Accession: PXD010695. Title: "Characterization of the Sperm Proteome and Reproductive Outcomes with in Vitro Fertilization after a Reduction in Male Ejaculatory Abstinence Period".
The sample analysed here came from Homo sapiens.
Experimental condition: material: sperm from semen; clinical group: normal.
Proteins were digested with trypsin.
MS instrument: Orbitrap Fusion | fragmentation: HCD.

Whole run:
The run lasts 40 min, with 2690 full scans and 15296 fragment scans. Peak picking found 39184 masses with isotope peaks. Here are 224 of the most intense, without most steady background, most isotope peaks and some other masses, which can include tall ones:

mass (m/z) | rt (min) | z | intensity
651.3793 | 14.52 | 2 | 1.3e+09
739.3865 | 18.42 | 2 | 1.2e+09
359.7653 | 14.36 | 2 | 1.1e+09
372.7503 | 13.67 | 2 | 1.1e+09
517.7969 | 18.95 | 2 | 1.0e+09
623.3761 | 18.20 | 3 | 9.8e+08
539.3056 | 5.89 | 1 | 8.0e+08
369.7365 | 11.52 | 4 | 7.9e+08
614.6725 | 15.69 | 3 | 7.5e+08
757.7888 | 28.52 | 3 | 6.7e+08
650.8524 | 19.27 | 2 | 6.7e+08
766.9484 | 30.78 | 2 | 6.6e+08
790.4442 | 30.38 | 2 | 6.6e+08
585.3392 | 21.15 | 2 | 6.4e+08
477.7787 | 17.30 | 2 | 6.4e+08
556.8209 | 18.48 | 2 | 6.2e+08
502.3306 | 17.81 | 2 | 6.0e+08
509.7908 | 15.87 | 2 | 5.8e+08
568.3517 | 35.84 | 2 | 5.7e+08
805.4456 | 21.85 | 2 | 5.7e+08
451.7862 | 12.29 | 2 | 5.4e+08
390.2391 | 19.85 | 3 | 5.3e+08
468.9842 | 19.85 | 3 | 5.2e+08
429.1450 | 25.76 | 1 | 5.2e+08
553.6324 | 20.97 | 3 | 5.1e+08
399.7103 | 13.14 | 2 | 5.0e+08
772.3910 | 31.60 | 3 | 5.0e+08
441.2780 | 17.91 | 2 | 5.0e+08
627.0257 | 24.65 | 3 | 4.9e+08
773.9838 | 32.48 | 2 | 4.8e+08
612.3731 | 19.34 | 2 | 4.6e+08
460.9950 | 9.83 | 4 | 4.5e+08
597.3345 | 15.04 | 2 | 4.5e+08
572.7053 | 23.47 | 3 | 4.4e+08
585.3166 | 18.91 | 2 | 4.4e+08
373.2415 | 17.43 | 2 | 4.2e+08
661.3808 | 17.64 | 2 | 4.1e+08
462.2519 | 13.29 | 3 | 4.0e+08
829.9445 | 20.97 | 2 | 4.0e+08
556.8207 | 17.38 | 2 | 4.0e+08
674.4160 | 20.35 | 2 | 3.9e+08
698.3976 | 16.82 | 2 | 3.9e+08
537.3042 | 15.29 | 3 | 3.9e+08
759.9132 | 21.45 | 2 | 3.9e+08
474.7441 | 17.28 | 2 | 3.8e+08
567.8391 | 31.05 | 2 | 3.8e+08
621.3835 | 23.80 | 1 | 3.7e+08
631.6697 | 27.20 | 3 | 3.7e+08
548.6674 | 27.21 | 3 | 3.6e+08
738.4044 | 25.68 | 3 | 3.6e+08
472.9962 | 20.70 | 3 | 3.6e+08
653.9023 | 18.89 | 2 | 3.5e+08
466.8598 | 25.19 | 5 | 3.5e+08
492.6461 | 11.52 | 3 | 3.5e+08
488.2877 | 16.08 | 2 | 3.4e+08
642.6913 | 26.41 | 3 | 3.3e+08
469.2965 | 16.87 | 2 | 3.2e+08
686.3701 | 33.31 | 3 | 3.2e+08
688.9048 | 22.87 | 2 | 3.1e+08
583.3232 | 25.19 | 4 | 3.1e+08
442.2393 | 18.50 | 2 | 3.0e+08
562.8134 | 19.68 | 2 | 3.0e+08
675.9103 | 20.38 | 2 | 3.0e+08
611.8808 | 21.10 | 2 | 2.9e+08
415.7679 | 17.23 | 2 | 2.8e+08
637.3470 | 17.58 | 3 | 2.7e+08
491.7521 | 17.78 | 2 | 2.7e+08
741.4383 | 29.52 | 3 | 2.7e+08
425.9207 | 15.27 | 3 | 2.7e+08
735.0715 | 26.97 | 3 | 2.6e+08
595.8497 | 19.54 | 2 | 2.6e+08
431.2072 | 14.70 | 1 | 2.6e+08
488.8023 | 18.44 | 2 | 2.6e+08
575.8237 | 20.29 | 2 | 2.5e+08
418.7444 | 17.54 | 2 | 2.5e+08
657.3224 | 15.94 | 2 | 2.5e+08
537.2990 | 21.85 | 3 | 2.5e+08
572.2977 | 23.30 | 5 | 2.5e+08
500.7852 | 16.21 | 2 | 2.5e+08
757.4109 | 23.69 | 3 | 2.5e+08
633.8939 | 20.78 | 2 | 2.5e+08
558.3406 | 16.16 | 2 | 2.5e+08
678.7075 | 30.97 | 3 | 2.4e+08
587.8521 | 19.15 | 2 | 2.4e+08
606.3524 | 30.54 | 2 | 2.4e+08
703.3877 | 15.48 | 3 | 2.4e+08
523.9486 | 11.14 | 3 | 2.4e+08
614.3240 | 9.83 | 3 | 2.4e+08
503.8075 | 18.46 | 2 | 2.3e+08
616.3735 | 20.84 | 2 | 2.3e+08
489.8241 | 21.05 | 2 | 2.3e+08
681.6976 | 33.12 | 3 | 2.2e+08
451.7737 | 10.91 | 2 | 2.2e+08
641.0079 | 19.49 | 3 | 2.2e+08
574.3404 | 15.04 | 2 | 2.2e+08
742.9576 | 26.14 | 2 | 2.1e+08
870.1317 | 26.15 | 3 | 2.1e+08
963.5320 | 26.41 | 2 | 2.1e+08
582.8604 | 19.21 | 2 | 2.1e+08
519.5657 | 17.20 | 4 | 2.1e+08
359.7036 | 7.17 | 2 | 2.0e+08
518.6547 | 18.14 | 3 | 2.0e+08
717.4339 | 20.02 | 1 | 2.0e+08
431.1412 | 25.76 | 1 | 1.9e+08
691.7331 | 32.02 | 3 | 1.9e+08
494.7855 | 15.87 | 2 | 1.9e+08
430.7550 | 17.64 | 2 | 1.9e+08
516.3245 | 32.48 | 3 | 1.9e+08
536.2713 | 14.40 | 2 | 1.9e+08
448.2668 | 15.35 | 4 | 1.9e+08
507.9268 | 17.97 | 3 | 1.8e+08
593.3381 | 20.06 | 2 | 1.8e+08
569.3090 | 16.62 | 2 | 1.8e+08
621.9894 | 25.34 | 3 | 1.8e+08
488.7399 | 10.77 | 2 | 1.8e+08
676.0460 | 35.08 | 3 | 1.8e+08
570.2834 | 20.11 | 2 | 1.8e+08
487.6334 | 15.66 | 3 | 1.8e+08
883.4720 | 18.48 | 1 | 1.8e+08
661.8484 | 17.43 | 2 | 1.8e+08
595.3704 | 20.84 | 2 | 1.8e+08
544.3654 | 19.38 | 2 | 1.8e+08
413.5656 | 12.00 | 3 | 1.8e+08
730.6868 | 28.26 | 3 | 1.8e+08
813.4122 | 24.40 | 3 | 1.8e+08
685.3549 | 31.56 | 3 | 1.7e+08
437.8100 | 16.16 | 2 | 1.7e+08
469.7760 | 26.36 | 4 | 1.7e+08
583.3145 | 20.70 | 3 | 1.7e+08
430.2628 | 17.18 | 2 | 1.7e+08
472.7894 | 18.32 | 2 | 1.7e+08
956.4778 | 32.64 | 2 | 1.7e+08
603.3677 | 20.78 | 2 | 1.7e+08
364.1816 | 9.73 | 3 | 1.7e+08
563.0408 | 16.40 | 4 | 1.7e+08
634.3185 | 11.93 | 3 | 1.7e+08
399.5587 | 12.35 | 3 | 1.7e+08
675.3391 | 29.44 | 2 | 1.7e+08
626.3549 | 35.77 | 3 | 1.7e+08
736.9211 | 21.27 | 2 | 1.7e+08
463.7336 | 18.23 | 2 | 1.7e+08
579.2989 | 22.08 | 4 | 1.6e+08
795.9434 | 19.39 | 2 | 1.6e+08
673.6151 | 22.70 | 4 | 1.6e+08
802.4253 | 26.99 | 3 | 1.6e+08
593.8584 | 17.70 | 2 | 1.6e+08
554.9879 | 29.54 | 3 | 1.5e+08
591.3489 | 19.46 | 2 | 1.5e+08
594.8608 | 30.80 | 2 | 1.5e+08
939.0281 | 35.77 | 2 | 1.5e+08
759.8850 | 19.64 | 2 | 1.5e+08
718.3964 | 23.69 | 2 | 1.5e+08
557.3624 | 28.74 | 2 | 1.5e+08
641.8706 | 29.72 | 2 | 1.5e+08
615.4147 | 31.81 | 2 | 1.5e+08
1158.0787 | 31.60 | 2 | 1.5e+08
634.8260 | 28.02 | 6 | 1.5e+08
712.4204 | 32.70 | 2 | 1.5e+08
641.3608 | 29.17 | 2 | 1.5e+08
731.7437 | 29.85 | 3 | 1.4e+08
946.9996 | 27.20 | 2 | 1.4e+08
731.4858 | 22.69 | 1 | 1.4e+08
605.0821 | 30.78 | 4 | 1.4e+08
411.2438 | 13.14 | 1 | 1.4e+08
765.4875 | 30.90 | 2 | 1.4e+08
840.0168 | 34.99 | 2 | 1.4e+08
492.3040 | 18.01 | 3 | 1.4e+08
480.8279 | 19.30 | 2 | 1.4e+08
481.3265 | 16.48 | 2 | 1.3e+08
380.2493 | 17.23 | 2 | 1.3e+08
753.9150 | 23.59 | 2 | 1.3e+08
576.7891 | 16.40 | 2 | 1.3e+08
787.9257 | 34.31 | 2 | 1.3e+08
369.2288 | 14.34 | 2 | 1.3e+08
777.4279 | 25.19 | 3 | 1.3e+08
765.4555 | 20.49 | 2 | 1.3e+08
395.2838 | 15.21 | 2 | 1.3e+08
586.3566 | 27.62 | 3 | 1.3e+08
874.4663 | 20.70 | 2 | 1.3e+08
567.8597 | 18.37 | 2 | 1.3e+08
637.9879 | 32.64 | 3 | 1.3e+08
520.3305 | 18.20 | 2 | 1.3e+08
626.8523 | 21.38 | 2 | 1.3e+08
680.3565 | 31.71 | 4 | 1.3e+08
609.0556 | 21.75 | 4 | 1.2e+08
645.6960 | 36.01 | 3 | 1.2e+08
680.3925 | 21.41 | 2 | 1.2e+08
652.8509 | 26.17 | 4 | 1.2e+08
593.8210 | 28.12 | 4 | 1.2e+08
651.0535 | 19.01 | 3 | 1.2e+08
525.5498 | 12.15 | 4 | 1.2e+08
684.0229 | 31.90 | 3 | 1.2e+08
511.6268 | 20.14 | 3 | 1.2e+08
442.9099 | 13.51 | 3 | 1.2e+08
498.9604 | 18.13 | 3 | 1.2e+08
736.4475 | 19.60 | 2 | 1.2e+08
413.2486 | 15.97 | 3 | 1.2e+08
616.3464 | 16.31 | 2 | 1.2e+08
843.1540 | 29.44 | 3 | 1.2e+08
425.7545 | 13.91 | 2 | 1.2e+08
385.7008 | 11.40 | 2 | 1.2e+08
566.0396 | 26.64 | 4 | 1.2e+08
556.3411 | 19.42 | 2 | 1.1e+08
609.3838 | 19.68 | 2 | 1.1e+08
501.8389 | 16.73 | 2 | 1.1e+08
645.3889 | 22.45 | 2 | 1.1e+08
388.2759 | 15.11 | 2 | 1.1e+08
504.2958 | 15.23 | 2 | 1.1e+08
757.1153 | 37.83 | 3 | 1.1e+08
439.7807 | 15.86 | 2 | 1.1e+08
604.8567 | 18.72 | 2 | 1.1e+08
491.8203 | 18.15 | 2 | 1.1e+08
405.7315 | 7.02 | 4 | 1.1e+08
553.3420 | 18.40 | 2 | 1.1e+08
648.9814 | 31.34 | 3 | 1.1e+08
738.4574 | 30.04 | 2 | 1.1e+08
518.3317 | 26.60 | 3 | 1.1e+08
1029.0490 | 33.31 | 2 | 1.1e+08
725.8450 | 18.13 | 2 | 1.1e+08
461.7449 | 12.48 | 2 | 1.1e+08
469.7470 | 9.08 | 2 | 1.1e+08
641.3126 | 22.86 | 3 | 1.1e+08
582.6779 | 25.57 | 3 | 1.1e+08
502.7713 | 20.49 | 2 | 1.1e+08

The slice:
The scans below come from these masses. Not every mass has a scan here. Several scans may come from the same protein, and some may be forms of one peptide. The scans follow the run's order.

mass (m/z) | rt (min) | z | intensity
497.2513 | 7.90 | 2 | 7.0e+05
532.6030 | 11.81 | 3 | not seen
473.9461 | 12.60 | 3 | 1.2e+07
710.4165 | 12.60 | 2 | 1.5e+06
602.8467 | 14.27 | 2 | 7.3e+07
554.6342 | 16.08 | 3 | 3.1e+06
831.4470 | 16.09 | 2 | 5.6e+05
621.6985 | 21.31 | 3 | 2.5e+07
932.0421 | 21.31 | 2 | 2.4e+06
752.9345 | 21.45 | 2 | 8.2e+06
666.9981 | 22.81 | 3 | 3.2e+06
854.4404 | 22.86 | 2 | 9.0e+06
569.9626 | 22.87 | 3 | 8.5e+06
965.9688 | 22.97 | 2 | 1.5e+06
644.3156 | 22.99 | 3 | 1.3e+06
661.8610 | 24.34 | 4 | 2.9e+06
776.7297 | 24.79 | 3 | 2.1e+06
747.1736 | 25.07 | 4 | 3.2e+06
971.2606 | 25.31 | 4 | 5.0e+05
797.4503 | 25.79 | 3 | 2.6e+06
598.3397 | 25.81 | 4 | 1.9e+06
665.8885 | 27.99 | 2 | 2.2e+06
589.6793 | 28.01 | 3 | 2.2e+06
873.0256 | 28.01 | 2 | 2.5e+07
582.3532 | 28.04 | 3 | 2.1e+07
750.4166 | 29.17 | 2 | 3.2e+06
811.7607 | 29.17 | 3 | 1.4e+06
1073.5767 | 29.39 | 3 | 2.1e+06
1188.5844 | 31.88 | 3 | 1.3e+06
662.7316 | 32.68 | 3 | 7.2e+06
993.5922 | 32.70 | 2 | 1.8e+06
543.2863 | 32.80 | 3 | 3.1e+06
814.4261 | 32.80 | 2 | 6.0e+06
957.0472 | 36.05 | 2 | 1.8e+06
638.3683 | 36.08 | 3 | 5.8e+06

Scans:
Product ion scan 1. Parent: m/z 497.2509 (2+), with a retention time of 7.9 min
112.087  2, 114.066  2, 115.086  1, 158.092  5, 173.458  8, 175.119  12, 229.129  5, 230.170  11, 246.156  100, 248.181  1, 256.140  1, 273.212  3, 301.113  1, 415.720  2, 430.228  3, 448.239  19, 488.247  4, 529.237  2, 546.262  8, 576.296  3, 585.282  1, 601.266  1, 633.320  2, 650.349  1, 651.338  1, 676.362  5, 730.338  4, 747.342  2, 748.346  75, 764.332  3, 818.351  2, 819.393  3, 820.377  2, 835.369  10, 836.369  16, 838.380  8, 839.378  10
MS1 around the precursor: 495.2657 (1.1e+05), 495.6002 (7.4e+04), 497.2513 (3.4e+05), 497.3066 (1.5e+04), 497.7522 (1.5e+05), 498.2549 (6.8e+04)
Peak assignments: 175.119 y1, 246.156 y2, 546.262 y5, 448.239 b2, 633.320 b4, 748.346 b5, 819.393 b6, 158.092 y1-NH3, 229.129 y2-NH3, 529.237 y5-NH3, 430.228 b2-H2O, 730.338 b5-H2O, 488.247 prec-H2O^2, 301.113 int NAD, 112.087 imm(R-NH3), 230.170 whole tag
Ranked matches:
1) [TMT6plex]-M[Oxidation]ANADAR	about even

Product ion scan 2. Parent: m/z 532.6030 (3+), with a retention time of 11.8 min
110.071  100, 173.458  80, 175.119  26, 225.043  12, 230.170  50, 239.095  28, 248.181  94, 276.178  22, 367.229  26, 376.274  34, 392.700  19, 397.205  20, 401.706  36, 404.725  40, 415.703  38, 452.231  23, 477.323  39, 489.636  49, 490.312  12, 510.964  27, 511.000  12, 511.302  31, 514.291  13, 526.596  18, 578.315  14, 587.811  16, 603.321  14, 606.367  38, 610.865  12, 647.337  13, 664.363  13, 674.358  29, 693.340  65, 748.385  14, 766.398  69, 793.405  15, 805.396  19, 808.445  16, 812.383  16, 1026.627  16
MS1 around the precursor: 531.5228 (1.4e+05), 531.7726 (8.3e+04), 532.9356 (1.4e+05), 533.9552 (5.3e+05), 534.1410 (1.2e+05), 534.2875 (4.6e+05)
Peak assignments: 376.274 y1, 477.323 y2, 606.367 y3, 766.398 y4, 452.231 y5^2, 578.315 b4, 693.340 b5, 415.703 b6^2, 748.385 y4-H2O, 812.383 b6-H2O, 526.596 prec-H2O^3, 110.071 imm(H), 230.170 whole tag
Ranked matches:
1) [TMT6plex]-GYAGN[Deamidated]HC[Carbamidomethyl]ETK[TMT6plex]	almost certain

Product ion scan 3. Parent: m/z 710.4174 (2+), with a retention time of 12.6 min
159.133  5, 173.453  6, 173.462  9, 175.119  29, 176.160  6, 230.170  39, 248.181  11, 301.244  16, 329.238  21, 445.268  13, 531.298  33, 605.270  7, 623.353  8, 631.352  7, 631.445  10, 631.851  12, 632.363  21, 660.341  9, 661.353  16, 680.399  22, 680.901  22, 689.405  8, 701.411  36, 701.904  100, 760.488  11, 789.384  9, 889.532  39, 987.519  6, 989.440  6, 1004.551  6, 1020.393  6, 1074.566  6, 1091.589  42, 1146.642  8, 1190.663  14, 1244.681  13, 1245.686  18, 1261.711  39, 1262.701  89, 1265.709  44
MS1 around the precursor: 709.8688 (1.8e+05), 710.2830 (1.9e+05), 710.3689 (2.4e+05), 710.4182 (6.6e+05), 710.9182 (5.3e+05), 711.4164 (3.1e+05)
Peak assignments: 175.119 y1, 631.445 y3, 760.488 y4, 889.532 y5, 445.268 y5^2, 1004.551 y6, 1091.589 y7, 329.238 b1, 531.298 b3, 660.341 b4, 789.384 b5, 1146.642 b6, 623.353 b7^2, 1074.566 y7-NH3, 301.244 a1, 701.411 prec-H2O^2, 701.904 prec-NH3^2, 230.170 whole tag
Ranked matches:
1) [TMT6plex]-VSDEEK[TMT6plex]VR	almost certain

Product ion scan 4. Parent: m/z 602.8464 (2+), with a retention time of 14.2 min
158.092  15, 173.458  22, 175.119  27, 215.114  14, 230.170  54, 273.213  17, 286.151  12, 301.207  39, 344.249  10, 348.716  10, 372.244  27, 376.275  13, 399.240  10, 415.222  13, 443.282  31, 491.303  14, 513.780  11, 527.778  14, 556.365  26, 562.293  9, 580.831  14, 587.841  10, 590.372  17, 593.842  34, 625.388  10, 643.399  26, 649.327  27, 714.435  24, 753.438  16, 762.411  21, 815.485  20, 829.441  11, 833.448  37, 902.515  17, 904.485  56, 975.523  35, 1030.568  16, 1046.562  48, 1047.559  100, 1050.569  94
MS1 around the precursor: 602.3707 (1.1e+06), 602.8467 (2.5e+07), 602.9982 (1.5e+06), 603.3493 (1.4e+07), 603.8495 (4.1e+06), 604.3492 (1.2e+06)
Peak assignments: 175.119 y1, 562.293 y6, 649.327 y7, 762.411 y8, 833.448 y9, 904.485 y10, 301.207 b1, 372.244 b2, 443.282 b3, 556.365 b4, 643.399 b5, 714.435 b6, 815.485 b7, 902.515 b8, 1030.568 b10, 158.092 y1-NH3, 215.114 y2-NH3, 286.151 y3-NH3, 625.388 b5-H2O, 273.213 a1, 344.249 a2, 593.842 prec-H2O^2, 230.170 whole tag
Ranked matches:
1) [TMT6plex]-AAALSATSAGR	almost certain

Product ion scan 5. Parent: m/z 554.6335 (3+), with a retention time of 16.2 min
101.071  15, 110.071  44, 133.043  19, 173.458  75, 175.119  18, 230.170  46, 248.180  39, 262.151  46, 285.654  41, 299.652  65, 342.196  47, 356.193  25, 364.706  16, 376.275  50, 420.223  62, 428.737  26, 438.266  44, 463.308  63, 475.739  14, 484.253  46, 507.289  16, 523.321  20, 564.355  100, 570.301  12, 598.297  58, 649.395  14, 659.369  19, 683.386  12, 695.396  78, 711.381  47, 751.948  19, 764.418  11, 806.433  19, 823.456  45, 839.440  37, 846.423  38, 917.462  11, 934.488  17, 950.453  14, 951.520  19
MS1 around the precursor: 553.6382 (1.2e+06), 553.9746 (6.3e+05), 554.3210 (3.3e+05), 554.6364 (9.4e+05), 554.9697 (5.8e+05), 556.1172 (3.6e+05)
Peak assignments: 376.275 y1, 463.308 y2, 564.355 y3, 695.396 y4, 823.456 y5, 951.520 y6, 438.266 b2, 598.297 b3, 299.652 b3^2, 711.381 b4, 356.193 b4^2, 839.440 b5, 420.223 b5^2, 484.253 b6^2, 806.433 y5-NH3, 934.488 y6-NH3, 475.739 b6-NH3^2, 570.301 a3, 683.386 a4, 101.071 imm(Q), 110.071 imm(H), 133.043 imm(C(cam)), 230.170 whole tag
Ranked matches:
1) [TMT6plex]-AHC[Carbamidomethyl]IQQMTSK[TMT6plex]	almost certain

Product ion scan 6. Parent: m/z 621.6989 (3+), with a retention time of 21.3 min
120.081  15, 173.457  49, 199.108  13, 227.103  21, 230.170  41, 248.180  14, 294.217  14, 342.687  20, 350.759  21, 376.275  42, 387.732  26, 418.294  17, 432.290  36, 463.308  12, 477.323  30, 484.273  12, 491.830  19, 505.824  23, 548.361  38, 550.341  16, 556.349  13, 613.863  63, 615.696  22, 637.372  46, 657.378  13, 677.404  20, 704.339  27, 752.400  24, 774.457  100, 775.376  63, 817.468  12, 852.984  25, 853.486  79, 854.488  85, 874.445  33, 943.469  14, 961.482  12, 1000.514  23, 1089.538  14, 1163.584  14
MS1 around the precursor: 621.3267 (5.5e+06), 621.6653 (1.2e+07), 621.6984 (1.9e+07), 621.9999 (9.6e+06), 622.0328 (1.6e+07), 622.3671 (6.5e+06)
Peak assignments: 376.275 y1, 463.308 y2, 550.341 y3, 637.372 y4, 752.400 y5, 1000.514 y7, 1163.584 y8, 294.217 b1^2, 350.759 b2^2, 432.290 b3^2, 505.824 b4^2, 556.349 b5^2, 613.863 b6^2, 657.378 b7^2, 615.696 prec-H2O^3, 120.081 imm(F), 230.170 whole tag
Ranked matches:
1) [TMT6plex]-K[TMT6plex]IYFTDSSSK[TMT6plex]	almost certain

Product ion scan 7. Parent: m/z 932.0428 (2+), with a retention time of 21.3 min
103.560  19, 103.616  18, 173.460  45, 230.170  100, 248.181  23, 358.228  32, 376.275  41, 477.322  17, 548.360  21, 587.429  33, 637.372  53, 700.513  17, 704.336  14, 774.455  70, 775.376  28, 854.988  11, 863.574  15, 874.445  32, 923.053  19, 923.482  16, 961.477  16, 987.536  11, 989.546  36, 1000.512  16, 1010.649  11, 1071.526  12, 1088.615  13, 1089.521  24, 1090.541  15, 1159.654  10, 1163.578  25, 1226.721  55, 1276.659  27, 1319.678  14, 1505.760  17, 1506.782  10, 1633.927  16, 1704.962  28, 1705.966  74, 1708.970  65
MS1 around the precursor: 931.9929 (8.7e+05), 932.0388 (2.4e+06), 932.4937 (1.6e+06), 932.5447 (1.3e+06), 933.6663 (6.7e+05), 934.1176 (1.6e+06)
Same neutral mass as scan 6, in a different charge state and at about the same time. Shared peaks include that scan's y1, y4, y7 and y8.
Peak assignments: 376.275 y1, 637.372 y4, 1000.512 y7, 1163.578 y8, 1276.659 y9, 587.429 b1, 700.513 b2, 863.574 b3, 1010.649 b4, 1226.721 b6, 230.170 whole tag
Ranked matches:
1) [TMT6plex]-K[TMT6plex]IYFTDSSSK[TMT6plex]	almost certain

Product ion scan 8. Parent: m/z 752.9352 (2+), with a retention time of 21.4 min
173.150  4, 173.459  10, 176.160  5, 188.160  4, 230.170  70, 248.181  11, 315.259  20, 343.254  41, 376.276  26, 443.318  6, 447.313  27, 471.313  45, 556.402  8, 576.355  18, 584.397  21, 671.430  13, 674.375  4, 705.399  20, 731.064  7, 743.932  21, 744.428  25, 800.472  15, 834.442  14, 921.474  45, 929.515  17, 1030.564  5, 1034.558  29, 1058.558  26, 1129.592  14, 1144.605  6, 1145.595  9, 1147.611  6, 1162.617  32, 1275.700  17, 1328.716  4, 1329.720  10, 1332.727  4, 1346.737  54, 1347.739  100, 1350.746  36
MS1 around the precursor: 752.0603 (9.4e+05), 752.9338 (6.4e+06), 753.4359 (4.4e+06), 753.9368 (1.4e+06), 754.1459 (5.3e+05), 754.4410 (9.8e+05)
Peak assignments: 376.276 y1, 447.313 y2, 576.355 y3, 705.399 y4, 834.442 y5, 921.474 y6, 1034.558 y7, 1162.617 y8, 343.254 b1, 471.313 b2, 584.397 b3, 671.430 b4, 800.472 b5, 929.515 b6, 1058.558 b7, 1129.592 b8, 1144.605 y8-H2O, 1145.595 y8-NH3, 315.259 a1, 443.318 a2, 556.402 a3, 1030.564 a7, 743.932 prec-H2O^2, 744.428 prec-NH3^2, 230.170 whole tag
Ranked matches:
1) [TMT6plex]-LQLSEEEAK[TMT6plex]	almost certain

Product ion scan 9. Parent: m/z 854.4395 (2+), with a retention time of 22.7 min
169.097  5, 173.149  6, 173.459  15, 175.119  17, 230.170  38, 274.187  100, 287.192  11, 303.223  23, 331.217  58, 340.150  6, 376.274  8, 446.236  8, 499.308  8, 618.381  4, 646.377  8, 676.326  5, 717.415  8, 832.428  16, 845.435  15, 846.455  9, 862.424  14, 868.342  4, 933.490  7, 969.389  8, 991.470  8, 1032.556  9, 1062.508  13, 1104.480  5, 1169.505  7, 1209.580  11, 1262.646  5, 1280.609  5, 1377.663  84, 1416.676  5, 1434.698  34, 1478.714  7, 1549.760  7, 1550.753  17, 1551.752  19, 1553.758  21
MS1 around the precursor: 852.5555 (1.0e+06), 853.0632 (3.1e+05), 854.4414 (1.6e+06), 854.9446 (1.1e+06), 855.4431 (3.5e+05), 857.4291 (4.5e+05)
Peak assignments: 175.119 y1, 274.187 y2, 446.236 y4, 676.326 y6, 862.424 y8, 991.470 y9, 1062.508 y10, 1209.580 y11, 1280.609 y12, 1377.663 y13, 331.217 b1, 499.308 b3, 646.377 b4, 717.415 b5, 846.455 b6, 933.490 b7, 1032.556 b8, 1262.646 b10, 1434.698 b12, 1416.676 b12-H2O, 303.223 a1, 618.381 a4, 845.435 prec-H2O^2, 169.097 int PA, 230.170 whole tag
Ranked matches:
1) [TMT6plex]-TPAFAESVTEGDVR	almost certain

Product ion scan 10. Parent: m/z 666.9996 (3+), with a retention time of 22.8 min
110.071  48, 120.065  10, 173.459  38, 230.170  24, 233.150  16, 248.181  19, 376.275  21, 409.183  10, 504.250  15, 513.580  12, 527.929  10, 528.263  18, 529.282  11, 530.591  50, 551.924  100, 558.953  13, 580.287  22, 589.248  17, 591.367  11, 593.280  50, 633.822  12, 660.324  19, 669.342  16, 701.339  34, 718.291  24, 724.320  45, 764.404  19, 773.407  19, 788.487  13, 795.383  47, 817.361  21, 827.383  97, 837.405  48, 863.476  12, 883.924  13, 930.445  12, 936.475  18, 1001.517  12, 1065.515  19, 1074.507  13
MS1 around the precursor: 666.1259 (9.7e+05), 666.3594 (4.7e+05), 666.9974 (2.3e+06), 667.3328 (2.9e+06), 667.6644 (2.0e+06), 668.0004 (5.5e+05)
Peak assignments: 120.065 y1, 233.150 y2, 593.280 b3, 724.320 b4, 837.405 b5, 936.475 b6, 1065.515 b7, 701.339 b10^2, 827.383 b12^2, 883.924 b13^2, 529.282 b3-CH4SO, 660.324 b4-CH4SO, 773.407 b5-CH4SO, 1001.517 b7-CH4SO, 110.071 imm(H), 230.170 whole tag
Ranked matches:
1) [TMT6plex]-SM[Oxidation]EMLVEHQAHDILT	almost certain

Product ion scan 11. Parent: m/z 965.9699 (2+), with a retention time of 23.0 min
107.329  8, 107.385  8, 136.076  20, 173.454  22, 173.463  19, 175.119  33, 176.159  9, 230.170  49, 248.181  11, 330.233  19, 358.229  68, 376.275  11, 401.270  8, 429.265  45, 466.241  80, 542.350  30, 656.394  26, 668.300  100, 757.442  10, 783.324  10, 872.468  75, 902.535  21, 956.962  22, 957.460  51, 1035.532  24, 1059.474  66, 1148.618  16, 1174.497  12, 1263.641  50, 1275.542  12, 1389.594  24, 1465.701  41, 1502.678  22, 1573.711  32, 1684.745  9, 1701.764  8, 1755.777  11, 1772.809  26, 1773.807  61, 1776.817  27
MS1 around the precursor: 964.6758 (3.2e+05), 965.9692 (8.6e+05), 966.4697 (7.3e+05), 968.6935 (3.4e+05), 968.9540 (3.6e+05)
Peak assignments: 175.119 y1, 466.241 y3, 668.300 y5, 783.324 y6, 1059.474 y8, 1174.497 y9, 1275.542 y10, 1389.594 y11, 1502.678 y12, 1573.711 y13, 358.229 b1, 429.265 b2, 542.350 b3, 656.394 b4, 757.442 b5, 872.468 b6, 1035.532 b7, 1148.618 b8, 1263.641 b9, 1465.701 b11, 330.233 a1, 401.270 a2, 956.962 prec-H2O^2, 957.460 prec-NH3^2, 136.076 imm(Y), 230.170 whole tag
Ranked matches:
1) [TMT6plex]-QALNTDYLDSDYQR	almost certain

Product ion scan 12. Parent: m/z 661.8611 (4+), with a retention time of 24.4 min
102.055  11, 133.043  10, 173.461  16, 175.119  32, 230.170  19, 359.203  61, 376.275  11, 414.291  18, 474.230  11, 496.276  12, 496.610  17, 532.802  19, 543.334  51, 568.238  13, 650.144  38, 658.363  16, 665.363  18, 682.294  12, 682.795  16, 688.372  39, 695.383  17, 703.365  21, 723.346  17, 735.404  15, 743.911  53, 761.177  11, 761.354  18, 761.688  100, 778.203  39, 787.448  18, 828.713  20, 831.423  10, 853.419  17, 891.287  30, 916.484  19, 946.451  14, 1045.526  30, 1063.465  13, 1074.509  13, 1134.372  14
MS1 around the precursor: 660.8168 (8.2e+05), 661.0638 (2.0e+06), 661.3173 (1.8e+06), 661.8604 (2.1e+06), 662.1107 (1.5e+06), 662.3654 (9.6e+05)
Peak assignments: 175.119 y1, 532.802 y9^2, 695.383 y12^2, 743.911 y13^2, 496.276 y13^3, 688.372 b4, 787.448 b5, 916.484 b6, 1045.526 b7, 735.404 y13-NH3^2, 102.055 imm(E), 230.170 whole tag, 496.610 y13^3 13C
Ranked matches:
1) [TMT6plex]-TEVEVEELPPIDHGIPITDRR	highly likely

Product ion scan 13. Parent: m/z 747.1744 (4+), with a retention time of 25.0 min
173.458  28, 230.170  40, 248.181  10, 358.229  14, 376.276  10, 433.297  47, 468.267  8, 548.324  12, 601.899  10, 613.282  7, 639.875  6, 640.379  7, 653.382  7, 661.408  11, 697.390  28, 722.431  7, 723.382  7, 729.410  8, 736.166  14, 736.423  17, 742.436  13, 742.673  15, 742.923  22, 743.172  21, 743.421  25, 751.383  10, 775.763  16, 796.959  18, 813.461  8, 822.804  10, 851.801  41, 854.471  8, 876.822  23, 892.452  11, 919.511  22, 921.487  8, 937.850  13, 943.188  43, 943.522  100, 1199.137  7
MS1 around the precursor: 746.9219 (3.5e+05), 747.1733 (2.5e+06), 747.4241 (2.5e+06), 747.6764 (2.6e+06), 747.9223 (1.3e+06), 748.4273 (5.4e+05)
Peak assignments: 376.276 y1, 433.297 y2, 548.324 y3, 661.408 y4, 601.899 y7^2, 796.959 y10^2, 854.471 y11^2, 876.822 y17^3, 358.229 b1, 751.383 b4, 921.487 b6, 639.875 b7^2, 697.390 b8^2, 892.452 b11^2, 775.763 b14^3, 813.461 b15^3, 851.801 b16^3, 742.673 prec-H2O^4, 742.923 prec-NH3^4, 230.170 whole tag, 640.379 b7^2 13C, 743.172 prec-NH3^4 13C, 743.421 prec-NH3^4 13C2
Ranked matches:
1) [TMT6plex]-QYTEAVK[TMT6plex]DC[Carbamidomethyl]TEALK[TMT6plex]LDGK[TMT6plex]	almost certain

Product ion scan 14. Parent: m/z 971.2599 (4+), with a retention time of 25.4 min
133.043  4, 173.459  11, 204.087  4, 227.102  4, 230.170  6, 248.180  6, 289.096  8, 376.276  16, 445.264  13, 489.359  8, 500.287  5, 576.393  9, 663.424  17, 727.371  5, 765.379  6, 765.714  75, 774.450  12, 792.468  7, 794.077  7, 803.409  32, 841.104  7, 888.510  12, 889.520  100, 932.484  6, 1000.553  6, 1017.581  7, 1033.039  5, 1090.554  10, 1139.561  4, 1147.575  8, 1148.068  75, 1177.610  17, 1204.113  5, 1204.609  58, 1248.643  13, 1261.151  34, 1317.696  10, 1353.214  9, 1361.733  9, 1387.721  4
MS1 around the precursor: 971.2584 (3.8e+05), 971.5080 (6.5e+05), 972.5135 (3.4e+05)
Peak assignments: 376.276 y1, 489.359 y2, 576.393 y3, 663.424 y4, 792.468 y5, 889.520 y6, 445.264 y6^2, 1017.581 y7, 1177.610 y8, 1248.643 y9, 1361.733 y10, 774.450 b7^2, 888.510 b9^2, 1033.039 b11^2, 1090.554 b12^2, 727.371 b12^3, 1148.068 b13^2, 765.714 b13^3, 1204.609 b14^2, 803.409 b14^3, 1261.151 b15^2, 841.104 b15^3, 1317.696 b16^2, 1353.214 b17^2, 1000.553 y7-NH3, 500.287 y7-H2O^2, 1139.561 b13-NH3^2, 227.102 int PE, 289.096 int C[Carbamidomethyl]Q, 133.043 imm(C(cam)), 230.170 whole tag
Ranked matches:
1) [TMT6plex]-K[TMT6plex]K[TMT6plex]TEEEDVEC[Carbamidomethyl]EDDLILAC[Carbamidomethyl]QPESSLK[TMT6plex]	almost certain

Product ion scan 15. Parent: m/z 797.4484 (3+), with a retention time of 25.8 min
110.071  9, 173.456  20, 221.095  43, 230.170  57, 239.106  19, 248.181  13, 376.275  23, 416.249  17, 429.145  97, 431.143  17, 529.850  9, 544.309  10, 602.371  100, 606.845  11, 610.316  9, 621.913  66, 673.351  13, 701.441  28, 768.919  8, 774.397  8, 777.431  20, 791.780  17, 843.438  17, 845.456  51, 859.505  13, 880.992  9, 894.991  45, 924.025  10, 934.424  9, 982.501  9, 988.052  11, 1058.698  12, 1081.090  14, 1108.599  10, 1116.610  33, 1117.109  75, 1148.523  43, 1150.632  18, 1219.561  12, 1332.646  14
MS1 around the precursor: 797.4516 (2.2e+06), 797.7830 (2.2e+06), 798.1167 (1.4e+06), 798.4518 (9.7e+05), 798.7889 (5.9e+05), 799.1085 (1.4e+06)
Peak assignments: 376.275 y1, 602.371 y3, 701.441 y4, 1058.698 y5, 529.850 y5^2, 621.913 y7^2, 859.505 y11^2, 924.025 y12^2, 988.052 y13^2, 416.249 b1, 544.309 b2, 673.351 b3, 774.397 b4, 934.424 b5, 1148.523 b7, 1219.561 b8, 1332.646 b9, 845.456 b10^2, 894.991 b11^2, 791.780 prec-NH3^3, 230.170 whole tag
Ranked matches:
1) [TMT6plex]-WQETC[Carbamidomethyl]VDAIK[TMT6plex]VPEK[TMT6plex]	almost certain

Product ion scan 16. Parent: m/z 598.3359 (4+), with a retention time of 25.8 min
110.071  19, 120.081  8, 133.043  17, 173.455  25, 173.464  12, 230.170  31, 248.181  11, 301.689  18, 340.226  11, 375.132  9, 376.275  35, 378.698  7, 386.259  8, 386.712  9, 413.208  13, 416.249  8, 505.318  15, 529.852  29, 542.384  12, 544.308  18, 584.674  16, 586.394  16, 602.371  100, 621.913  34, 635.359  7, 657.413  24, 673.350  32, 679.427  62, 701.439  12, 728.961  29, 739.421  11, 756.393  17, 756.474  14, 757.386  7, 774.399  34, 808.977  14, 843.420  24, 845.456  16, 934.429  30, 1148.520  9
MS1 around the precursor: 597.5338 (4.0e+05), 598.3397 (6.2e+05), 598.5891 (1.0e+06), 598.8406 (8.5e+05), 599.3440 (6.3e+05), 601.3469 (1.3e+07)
The same neutral mass as scan 15, at another charge and at about the same time. Shared peaks include scan 15's b5, b7, b10^2, y1, y3, y4, y5^2 and y7^2.
Peak assignments: 376.275 y1, 505.318 y2, 602.371 y3, 301.689 y3^2, 701.439 y4, 529.852 y5^2, 586.394 y6^2, 621.913 y7^2, 679.427 y8^2, 728.961 y9^2, 808.977 y10^2, 416.249 b1, 544.308 b2, 673.350 b3, 774.399 b4, 934.429 b5, 1148.520 b7, 845.456 b10^2, 756.393 b4-H2O, 375.132 int C[Carbamidomethyl]VD, 542.384 int AIK[TMT6plex], 657.413 int DAIK[TMT6plex], 133.043 imm(C(cam)), 230.170 whole tag
Ranked matches:
1) [TMT6plex]-WQETC[Carbamidomethyl]VDAIK[TMT6plex]VPEK[TMT6plex]	highly likely

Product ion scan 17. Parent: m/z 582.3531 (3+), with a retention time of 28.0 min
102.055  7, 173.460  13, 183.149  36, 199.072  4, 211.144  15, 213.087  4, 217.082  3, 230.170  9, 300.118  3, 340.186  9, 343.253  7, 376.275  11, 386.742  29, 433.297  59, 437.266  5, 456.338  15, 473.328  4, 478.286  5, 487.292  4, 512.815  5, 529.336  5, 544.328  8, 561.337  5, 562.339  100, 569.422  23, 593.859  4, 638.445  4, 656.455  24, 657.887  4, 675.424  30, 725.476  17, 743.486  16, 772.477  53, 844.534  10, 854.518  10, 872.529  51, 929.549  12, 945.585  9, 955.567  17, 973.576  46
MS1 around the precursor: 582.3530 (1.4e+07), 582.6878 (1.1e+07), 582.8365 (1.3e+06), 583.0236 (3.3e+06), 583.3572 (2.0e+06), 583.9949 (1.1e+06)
Peak assignments: 376.275 y1, 433.297 y2, 562.339 y3, 675.424 y4, 772.477 y5, 386.742 y5^2, 437.266 y6^2, 343.253 b1, 456.338 b2, 569.422 b3, 656.455 b4, 743.486 b5, 872.529 b6, 973.576 b7, 544.328 y3-H2O, 638.445 b4-H2O, 725.476 b5-H2O, 854.518 b6-H2O, 955.567 b7-H2O, 844.534 a6, 945.585 a7, 183.149 int PI-CO, 199.072 int SE-H2O, 211.144 int PI, 217.082 int SE, 340.186 int PIE, 102.055 imm(E), 230.170 whole tag
Ranked matches:
1) [TMT6plex]-LLLSSETPIEGK[TMT6plex]	almost certain

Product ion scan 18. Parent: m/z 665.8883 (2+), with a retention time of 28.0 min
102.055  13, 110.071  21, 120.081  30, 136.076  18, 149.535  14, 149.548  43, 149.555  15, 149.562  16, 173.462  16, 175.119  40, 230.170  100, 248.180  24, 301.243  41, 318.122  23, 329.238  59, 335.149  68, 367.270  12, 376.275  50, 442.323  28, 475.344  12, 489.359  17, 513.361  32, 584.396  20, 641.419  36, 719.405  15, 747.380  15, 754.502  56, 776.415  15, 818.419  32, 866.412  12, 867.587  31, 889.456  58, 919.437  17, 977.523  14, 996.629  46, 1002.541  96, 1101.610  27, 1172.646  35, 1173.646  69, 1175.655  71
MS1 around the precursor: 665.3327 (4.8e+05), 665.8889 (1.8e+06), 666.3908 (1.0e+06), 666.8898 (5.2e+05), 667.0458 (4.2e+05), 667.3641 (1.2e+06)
Peak assignments: 175.119 y1, 335.149 y2, 747.380 y6, 818.419 y7, 889.456 y8, 1002.541 y9, 329.238 b1, 442.323 b2, 513.361 b3, 584.396 b4, 641.419 b5, 754.502 b6, 867.587 b7, 996.629 b8, 318.122 y2-NH3, 301.243 a1, 102.055 imm(E), 230.170 whole tag
Ranked matches:
1) [TMT6plex]-VLAAGLLEC[Carbamidomethyl]R	almost certain

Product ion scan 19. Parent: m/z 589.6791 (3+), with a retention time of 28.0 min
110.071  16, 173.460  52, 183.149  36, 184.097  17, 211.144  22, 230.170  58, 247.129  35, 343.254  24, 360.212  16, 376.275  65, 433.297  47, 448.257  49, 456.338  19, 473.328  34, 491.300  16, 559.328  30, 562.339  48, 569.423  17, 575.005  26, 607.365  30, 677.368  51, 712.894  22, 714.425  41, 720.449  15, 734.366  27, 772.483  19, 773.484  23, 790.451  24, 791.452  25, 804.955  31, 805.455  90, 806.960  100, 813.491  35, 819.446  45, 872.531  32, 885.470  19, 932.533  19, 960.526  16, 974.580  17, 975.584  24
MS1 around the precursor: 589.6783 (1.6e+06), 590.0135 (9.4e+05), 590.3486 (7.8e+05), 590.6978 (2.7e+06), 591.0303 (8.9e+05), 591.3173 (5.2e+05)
Peak assignments: none made
Ranked matches: no confident match

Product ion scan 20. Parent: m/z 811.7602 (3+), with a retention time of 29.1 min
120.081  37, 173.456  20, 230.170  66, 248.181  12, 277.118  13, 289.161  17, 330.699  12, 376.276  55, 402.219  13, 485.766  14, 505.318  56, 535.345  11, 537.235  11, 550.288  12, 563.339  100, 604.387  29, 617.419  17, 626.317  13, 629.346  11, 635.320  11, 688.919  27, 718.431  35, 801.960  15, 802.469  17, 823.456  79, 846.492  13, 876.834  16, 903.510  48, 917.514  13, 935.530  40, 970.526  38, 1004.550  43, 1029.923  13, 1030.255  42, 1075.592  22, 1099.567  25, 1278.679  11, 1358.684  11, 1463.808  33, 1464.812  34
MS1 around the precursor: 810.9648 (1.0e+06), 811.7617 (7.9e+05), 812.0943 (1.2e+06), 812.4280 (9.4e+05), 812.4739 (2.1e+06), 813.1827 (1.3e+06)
Peak assignments: 376.276 y1, 505.318 y2, 604.387 y3, 718.431 y4, 846.492 y5, 903.510 y6, 1004.550 y7, 1075.592 y8, 563.339 b3, 823.456 b5, 970.526 b6, 1099.567 b7, 1358.684 b10, 535.345 a3, 277.118 int FE, 537.235 int PYFE, 120.081 imm(F), 230.170 whole tag
Ranked matches:
1) [TMT6plex]-YGIPYFETSAATGQNVEK[TMT6plex]	almost certain

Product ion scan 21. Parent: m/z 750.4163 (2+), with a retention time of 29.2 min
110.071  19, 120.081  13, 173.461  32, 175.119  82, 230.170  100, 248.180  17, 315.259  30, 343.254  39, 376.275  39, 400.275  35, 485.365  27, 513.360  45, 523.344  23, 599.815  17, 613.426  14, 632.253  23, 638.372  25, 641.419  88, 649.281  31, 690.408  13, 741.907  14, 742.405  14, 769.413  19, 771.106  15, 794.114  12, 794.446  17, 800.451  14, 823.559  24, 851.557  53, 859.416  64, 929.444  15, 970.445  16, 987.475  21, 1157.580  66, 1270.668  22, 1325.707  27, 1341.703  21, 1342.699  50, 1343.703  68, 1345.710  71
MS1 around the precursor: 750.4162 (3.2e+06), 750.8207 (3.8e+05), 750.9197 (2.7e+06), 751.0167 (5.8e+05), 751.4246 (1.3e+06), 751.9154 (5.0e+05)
Peak assignments: 175.119 y1, 649.281 y5, 859.416 y7, 987.475 y8, 1157.580 y10, 343.254 b1, 400.275 b2, 513.360 b3, 641.419 b4, 851.557 b6, 1325.707 b10, 632.253 y5-NH3, 970.445 y8-NH3, 315.259 a1, 485.365 a3, 613.426 a4, 823.559 a6, 741.907 prec-NH3^2, 230.170 whole tag, 742.405 prec-NH3^2 13C
Ranked matches:
1) [TMT6plex]-LGIQPIPMMDR	almost certain

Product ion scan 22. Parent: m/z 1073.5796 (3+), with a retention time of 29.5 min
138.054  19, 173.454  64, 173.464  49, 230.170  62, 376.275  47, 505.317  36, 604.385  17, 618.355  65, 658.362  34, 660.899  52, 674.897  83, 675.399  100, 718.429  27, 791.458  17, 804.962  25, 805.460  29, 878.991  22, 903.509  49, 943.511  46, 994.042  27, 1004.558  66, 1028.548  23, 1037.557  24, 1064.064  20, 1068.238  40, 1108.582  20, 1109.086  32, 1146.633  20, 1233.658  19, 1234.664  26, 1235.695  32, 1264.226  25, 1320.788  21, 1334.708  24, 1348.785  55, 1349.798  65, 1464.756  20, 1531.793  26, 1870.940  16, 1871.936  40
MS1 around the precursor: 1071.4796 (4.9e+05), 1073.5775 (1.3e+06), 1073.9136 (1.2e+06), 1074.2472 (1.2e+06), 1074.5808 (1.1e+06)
Relative to scan 20, this peptide measures about 785.46 Da heavier. The peaks in common include that scan's y1, y2, y3, y4, y6 and y7. Shifted by that mass: scan 20's b3 to 1348.785 (b8 here).
Peak assignments: 376.275 y1, 505.317 y2, 604.385 y3, 718.429 y4, 903.509 y6, 1004.558 y7, 1146.633 y9, 1233.658 y10, 1334.708 y11, 1870.940 y15, 658.362 b4, 1235.695 b7, 618.355 b7^2, 1348.785 b8, 674.897 b8^2, 804.962 b10^2, 1028.548 b14-NH3^2, 1064.064 b15-NH3^2, 1320.788 a8, 230.170 whole tag, 675.399 b8^2 13C, 805.460 b10^2 13C, 1234.664 y10 13C, 1349.798 b8 13C
Ranked matches:
1) [TMT6plex]-ELADK[TMT6plex]YGIPYFETSAATGQNVEK[TMT6plex]	almost certain

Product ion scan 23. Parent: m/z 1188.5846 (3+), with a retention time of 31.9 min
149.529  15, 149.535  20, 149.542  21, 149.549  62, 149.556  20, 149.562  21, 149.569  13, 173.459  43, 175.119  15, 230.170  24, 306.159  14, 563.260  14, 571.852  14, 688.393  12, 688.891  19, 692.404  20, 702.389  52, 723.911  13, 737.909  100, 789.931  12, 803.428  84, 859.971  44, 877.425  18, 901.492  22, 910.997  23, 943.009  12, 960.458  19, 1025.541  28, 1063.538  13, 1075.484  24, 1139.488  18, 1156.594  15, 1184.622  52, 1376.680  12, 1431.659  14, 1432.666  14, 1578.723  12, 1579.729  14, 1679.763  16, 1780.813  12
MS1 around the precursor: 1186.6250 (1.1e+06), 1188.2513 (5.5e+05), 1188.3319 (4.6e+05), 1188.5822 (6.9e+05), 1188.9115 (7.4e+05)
Peak assignments: 175.119 y1, 306.159 y2, 563.260 y4, 877.425 y7, 1139.488 y9, 571.852 b6^2, 702.389 b8^2, 737.909 b9^2, 803.428 b10^2, 859.971 b11^2, 960.458 y8-CH4SO, 1075.484 y9-CH4SO, 1431.659 y12-CH4SO, 1578.723 y13-CH4SO, 1679.763 y14-CH4SO, 1780.813 y15-CH4SO, 901.492 b12-H2O^2, 1025.541 b14-H2O^2, 230.170 whole tag, 1432.666 y12-CH4SO 13C, 1579.729 y13-CH4SO 13C
Ranked matches:
1) [TMT6plex]-LK[TMT6plex]EAQNTC[Carbamidomethyl]AMLTTFNEIDM[Oxidation]SNIQEMR at M+1	more likely than not
2) [TMT6plex]-LK[TMT6plex]EAQNTC[Carbamidomethyl]AMLTTFN[Deamidated]EIDM[Oxidation]SNIQEMR	less likely
Either deamidation, or the instrument picked a heavier isotope.

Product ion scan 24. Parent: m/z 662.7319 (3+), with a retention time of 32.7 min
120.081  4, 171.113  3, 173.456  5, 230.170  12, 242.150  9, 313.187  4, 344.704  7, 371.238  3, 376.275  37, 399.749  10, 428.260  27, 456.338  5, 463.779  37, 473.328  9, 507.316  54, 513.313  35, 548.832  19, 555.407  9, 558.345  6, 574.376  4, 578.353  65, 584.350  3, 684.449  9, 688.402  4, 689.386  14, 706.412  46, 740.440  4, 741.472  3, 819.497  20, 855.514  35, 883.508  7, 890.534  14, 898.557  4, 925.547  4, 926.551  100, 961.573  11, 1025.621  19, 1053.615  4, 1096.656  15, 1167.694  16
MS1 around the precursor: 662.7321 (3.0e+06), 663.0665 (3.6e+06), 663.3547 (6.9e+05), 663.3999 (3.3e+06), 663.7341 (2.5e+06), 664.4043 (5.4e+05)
Peak assignments: 376.275 y1, 507.316 y2, 578.353 y3, 706.412 y4, 819.497 y5, 890.534 y6, 961.573 y7, 456.338 b2, 555.407 b3, 684.449 b4, 741.472 b5, 855.514 b7, 926.551 b8, 1025.621 b9, 1096.656 b10, 1167.694 b11, 688.402 y4-H2O, 689.386 y4-NH3, 898.557 a8, 171.113 int AV, 242.150 int LQ, 313.187 int ALQ, 230.170 whole tag
Ranked matches:
1) [TMT6plex]-IIVEGGGAVAALQAMK[TMT6plex]	almost certain

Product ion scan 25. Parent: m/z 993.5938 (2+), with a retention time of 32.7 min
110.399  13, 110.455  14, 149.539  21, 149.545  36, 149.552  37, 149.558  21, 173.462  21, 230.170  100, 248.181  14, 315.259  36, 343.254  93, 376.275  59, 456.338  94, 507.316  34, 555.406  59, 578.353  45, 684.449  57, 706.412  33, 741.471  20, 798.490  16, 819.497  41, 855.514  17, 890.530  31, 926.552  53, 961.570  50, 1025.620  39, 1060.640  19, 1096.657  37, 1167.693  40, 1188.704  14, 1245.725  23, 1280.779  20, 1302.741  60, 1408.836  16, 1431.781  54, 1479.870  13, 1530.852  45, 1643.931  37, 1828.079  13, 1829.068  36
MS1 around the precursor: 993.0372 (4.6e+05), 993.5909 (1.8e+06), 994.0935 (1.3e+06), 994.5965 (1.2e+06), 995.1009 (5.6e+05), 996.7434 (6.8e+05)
Same neutral mass as scan 24, at another charge and at about the same time. The peaks in common include that scan's b11, y1, y2, y3, y4, y5, y6 and y7.
Peak assignments: 376.275 y1, 507.316 y2, 578.353 y3, 706.412 y4, 819.497 y5, 890.530 y6, 961.570 y7, 1060.640 y8, 1188.704 y10, 1245.725 y11, 1302.741 y12, 1431.781 y13, 1530.852 y14, 1643.931 y15, 343.254 b1, 456.338 b2, 555.406 b3, 684.449 b4, 741.471 b5, 798.490 b6, 855.514 b7, 926.552 b8, 1025.620 b9, 1096.657 b10, 1167.693 b11, 1280.779 b12, 1408.836 b13, 1479.870 b14, 315.259 a1, 230.170 whole tag
Ranked matches:
1) [TMT6plex]-IIVEGGGAVAALQAMK[TMT6plex]	almost certain

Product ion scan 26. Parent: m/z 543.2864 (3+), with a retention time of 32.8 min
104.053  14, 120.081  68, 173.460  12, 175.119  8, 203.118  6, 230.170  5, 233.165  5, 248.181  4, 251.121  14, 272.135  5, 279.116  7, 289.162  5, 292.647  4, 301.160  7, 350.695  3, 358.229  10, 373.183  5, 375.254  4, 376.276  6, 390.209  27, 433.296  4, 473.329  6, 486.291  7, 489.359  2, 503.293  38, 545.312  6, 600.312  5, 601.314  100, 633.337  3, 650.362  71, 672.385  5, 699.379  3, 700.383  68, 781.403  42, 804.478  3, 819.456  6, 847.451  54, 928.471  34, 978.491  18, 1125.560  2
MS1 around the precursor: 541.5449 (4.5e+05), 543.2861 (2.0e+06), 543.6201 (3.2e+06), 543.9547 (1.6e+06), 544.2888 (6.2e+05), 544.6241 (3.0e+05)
Peak assignments: 175.119 y1, 289.162 y2, 390.209 y3, 503.293 y4, 650.362 y5, 781.403 y6, 928.471 y7, 358.229 b1, 486.291 b2, 601.314 b3, 700.383 b4, 847.451 b5, 978.491 b6, 1125.560 b7, 272.135 y2-NH3, 373.183 y3-NH3, 633.337 y5-NH3, 672.385 a4, 819.456 a5, 251.121 int FM-CO, 279.116 int FM, 104.053 imm(M), 120.081 imm(F), 230.170 whole tag
Ranked matches:
1) [TMT6plex]-QQDVFMFLTNR	almost certain

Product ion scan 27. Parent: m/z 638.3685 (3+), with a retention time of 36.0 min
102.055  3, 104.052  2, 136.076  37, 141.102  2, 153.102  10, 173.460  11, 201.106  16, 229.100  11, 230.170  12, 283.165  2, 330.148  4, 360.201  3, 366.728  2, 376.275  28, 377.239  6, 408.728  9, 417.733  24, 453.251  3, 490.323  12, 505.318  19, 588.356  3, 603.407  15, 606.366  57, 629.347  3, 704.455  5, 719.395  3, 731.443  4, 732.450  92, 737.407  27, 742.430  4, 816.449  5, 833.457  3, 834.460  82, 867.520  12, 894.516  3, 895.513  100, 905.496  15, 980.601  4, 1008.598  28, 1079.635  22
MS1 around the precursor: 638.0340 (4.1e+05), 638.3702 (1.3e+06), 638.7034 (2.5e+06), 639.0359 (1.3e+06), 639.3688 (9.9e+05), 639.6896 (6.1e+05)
Peak assignments: 376.275 y1, 505.318 y2, 606.366 y3, 737.407 y4, 834.460 y5, 417.733 y5^2, 905.496 y6, 453.251 y6^2, 377.239 b1, 490.323 b2, 603.407 b3, 732.450 b4, 895.513 b5, 1008.598 b6, 1079.635 b7, 588.356 y3-H2O, 719.395 y4-H2O, 360.201 y4-H2O^2, 816.449 y5-H2O, 408.728 y5-H2O^2, 704.455 a4, 867.520 a5, 980.601 a6, 201.106 int PM-CO, 229.100 int PM, 330.148 int PMT, 102.055 imm(E), 104.052 imm(M), 136.076 imm(Y), 230.170 whole tag
Ranked matches:
1) [TMT6plex]-FLLEYIAPMTEK[TMT6plex]	almost certain

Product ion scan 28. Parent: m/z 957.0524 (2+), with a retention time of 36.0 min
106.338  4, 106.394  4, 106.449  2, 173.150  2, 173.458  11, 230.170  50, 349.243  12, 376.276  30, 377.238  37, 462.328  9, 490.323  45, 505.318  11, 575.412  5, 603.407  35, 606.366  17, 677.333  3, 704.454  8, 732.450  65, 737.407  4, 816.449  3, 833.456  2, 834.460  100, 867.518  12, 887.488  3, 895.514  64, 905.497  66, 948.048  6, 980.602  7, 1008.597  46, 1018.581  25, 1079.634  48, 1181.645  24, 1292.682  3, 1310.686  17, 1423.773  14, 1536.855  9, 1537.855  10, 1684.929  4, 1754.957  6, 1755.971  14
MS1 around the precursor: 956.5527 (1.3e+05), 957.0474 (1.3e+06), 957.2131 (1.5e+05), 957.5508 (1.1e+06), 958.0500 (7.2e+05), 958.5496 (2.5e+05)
Same neutral mass as scan 27, in a different charge state and at about the same time. Shared peaks include scan 27's b6, b7, y1, y2, y3, y4, y5 and y6.
Peak assignments: 376.276 y1, 505.318 y2, 606.366 y3, 737.407 y4, 834.460 y5, 905.497 y6, 1018.581 y7, 1181.645 y8, 1310.686 y9, 1423.773 y10, 1536.855 y11, 377.238 b1, 490.323 b2, 603.407 b3, 732.450 b4, 895.514 b5, 1008.597 b6, 1079.634 b7, 816.449 y5-H2O, 887.488 y6-H2O, 1292.682 y9-H2O, 349.243 a1, 462.328 a2, 575.412 a3, 704.454 a4, 867.518 a5, 980.602 a6, 948.048 prec-H2O^2, 230.170 whole tag, 1537.855 y11 13C
Ranked matches:
1) [TMT6plex]-FLLEYIAPMTEK[TMT6plex]	highly likely

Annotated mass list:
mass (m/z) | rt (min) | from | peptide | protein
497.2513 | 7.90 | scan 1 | [TMT6plex]-M[Oxidation]ANADAR (only a guess) | PLOD1, if the peptide is right
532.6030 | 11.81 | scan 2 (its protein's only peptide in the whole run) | [TMT6plex]-GYAGN[Deamidated]HC[Carbamidomethyl]ETK[TMT6plex] | MFGE8 (rests on one peptide)
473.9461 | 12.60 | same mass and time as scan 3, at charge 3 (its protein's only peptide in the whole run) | [TMT6plex]-VSDEEK[TMT6plex]VR | CAPZA1 (rests on one peptide)
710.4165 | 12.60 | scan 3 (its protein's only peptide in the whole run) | [TMT6plex]-VSDEEK[TMT6plex]VR | CAPZA1 (rests on one peptide)
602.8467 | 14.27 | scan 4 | [TMT6plex]-AAALSATSAGR | CCIN
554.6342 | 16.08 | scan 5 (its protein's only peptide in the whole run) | [TMT6plex]-AHC[Carbamidomethyl]IQQMTSK[TMT6plex] | SEPTIN5 (rests on one peptide)
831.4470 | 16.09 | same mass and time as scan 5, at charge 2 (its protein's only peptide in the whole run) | [TMT6plex]-AHC[Carbamidomethyl]IQQMTSK[TMT6plex] | SEPTIN5 (rests on one peptide)
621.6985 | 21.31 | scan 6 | [TMT6plex]-K[TMT6plex]IYFTDSSSK[TMT6plex] | APMAP
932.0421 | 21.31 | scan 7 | [TMT6plex]-K[TMT6plex]IYFTDSSSK[TMT6plex] | APMAP
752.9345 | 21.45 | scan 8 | [TMT6plex]-LQLSEEEAK[TMT6plex] | MYO5A
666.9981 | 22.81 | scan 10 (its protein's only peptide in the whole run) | [TMT6plex]-SM[Oxidation]EMLVEHQAHDILT | PSMD13 (rests on one peptide)
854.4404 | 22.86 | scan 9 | [TMT6plex]-TPAFAESVTEGDVR | DLST
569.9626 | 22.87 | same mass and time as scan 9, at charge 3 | [TMT6plex]-TPAFAESVTEGDVR | DLST
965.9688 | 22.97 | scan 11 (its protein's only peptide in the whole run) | [TMT6plex]-QALNTDYLDSDYQR | ENDOD1 (rests on one peptide)
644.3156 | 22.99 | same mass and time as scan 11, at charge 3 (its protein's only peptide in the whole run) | [TMT6plex]-QALNTDYLDSDYQR | ENDOD1 (rests on one peptide)
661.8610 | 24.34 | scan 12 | [TMT6plex]-TEVEVEELPPIDHGIPITDRR | IMPACT
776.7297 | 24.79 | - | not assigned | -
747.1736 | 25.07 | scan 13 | [TMT6plex]-QYTEAVK[TMT6plex]DC[Carbamidomethyl]TEALK[TMT6plex]LDGK[TMT6plex] | TOMM34
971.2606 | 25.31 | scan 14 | [TMT6plex]-K[TMT6plex]K[TMT6plex]TEEEDVEC[Carbamidomethyl]EDDLILAC[Carbamidomethyl]QPESSLK[TMT6plex] | IMPACT
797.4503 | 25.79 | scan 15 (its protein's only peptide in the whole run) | [TMT6plex]-WQETC[Carbamidomethyl]VDAIK[TMT6plex]VPEK[TMT6plex] | BAIAP2L1 (rests on one peptide)
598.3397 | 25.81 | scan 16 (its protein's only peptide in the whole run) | [TMT6plex]-WQETC[Carbamidomethyl]VDAIK[TMT6plex]VPEK[TMT6plex] | BAIAP2L1 (rests on one peptide)
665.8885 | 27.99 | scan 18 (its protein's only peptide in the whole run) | [TMT6plex]-VLAAGLLEC[Carbamidomethyl]R | TNFAIP8L1 (rests on one peptide)
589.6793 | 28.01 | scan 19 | not assigned | -
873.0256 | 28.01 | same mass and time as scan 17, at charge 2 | [TMT6plex]-LLLSSETPIEGK[TMT6plex] | APMAP
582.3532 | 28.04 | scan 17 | [TMT6plex]-LLLSSETPIEGK[TMT6plex] | APMAP
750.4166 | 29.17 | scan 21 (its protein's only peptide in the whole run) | [TMT6plex]-LGIQPIPMMDR | PDE10A (rests on one peptide)
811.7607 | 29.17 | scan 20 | [TMT6plex]-YGIPYFETSAATGQNVEK[TMT6plex] | RAB27B
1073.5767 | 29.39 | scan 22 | [TMT6plex]-ELADK[TMT6plex]YGIPYFETSAATGQNVEK[TMT6plex] | RAB27B
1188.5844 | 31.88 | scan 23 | [TMT6plex]-LK[TMT6plex]EAQNTC[Carbamidomethyl]AMLTTFNEIDM[Oxidation]SNIQEMR at M+1 (uncertain) | DLST
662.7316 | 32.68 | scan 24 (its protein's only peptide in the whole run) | [TMT6plex]-IIVEGGGAVAALQAMK[TMT6plex] | ARMC6 (rests on one peptide)
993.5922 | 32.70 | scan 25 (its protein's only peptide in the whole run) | [TMT6plex]-IIVEGGGAVAALQAMK[TMT6plex] | ARMC6 (rests on one peptide)
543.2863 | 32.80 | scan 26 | [TMT6plex]-QQDVFMFLTNR | PLOD1
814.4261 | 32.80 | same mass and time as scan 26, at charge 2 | [TMT6plex]-QQDVFMFLTNR | PLOD1
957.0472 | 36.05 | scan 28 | [TMT6plex]-FLLEYIAPMTEK[TMT6plex] | PLOD1
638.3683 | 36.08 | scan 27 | [TMT6plex]-FLLEYIAPMTEK[TMT6plex] | PLOD1

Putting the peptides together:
- Scans 6, 7 and 17: 2 peptides of Adipocyte plasma membrane-associated protein (APMAP, Q9HDC9). These scans cover residues 184-195 and 211-220 of its 416 residues.
- Scans 9 and 23: 2 peptides of Dihydrolipoyllysine-residue succinyltransferase component of 2-oxoglutarate dehydrogenase complex, mitochondrial (DLST, P36957). These scans cover residues 75-88 and 238-263 of its 453 residues.
- Scans 12 and 14: 2 peptides of Protein IMPACT (IMPACT, Q9P2X3). These scans cover residues 128-152 and 163-183 of its 320 residues.
- Scans 20 and 22: 2 peptides of Ras-related protein Rab-27B (RAB27B, O00194). These scans cover residues 150-172 of its 218 residues.
- Scans 26, 27 and 28: 2 peptides of Procollagen-lysine,2-oxoglutarate 5-dioxygenase 1 (PLOD1, Q02809). These scans cover residues 489-499 and 615-626 of its 727 residues. Scan 1 may belong here too.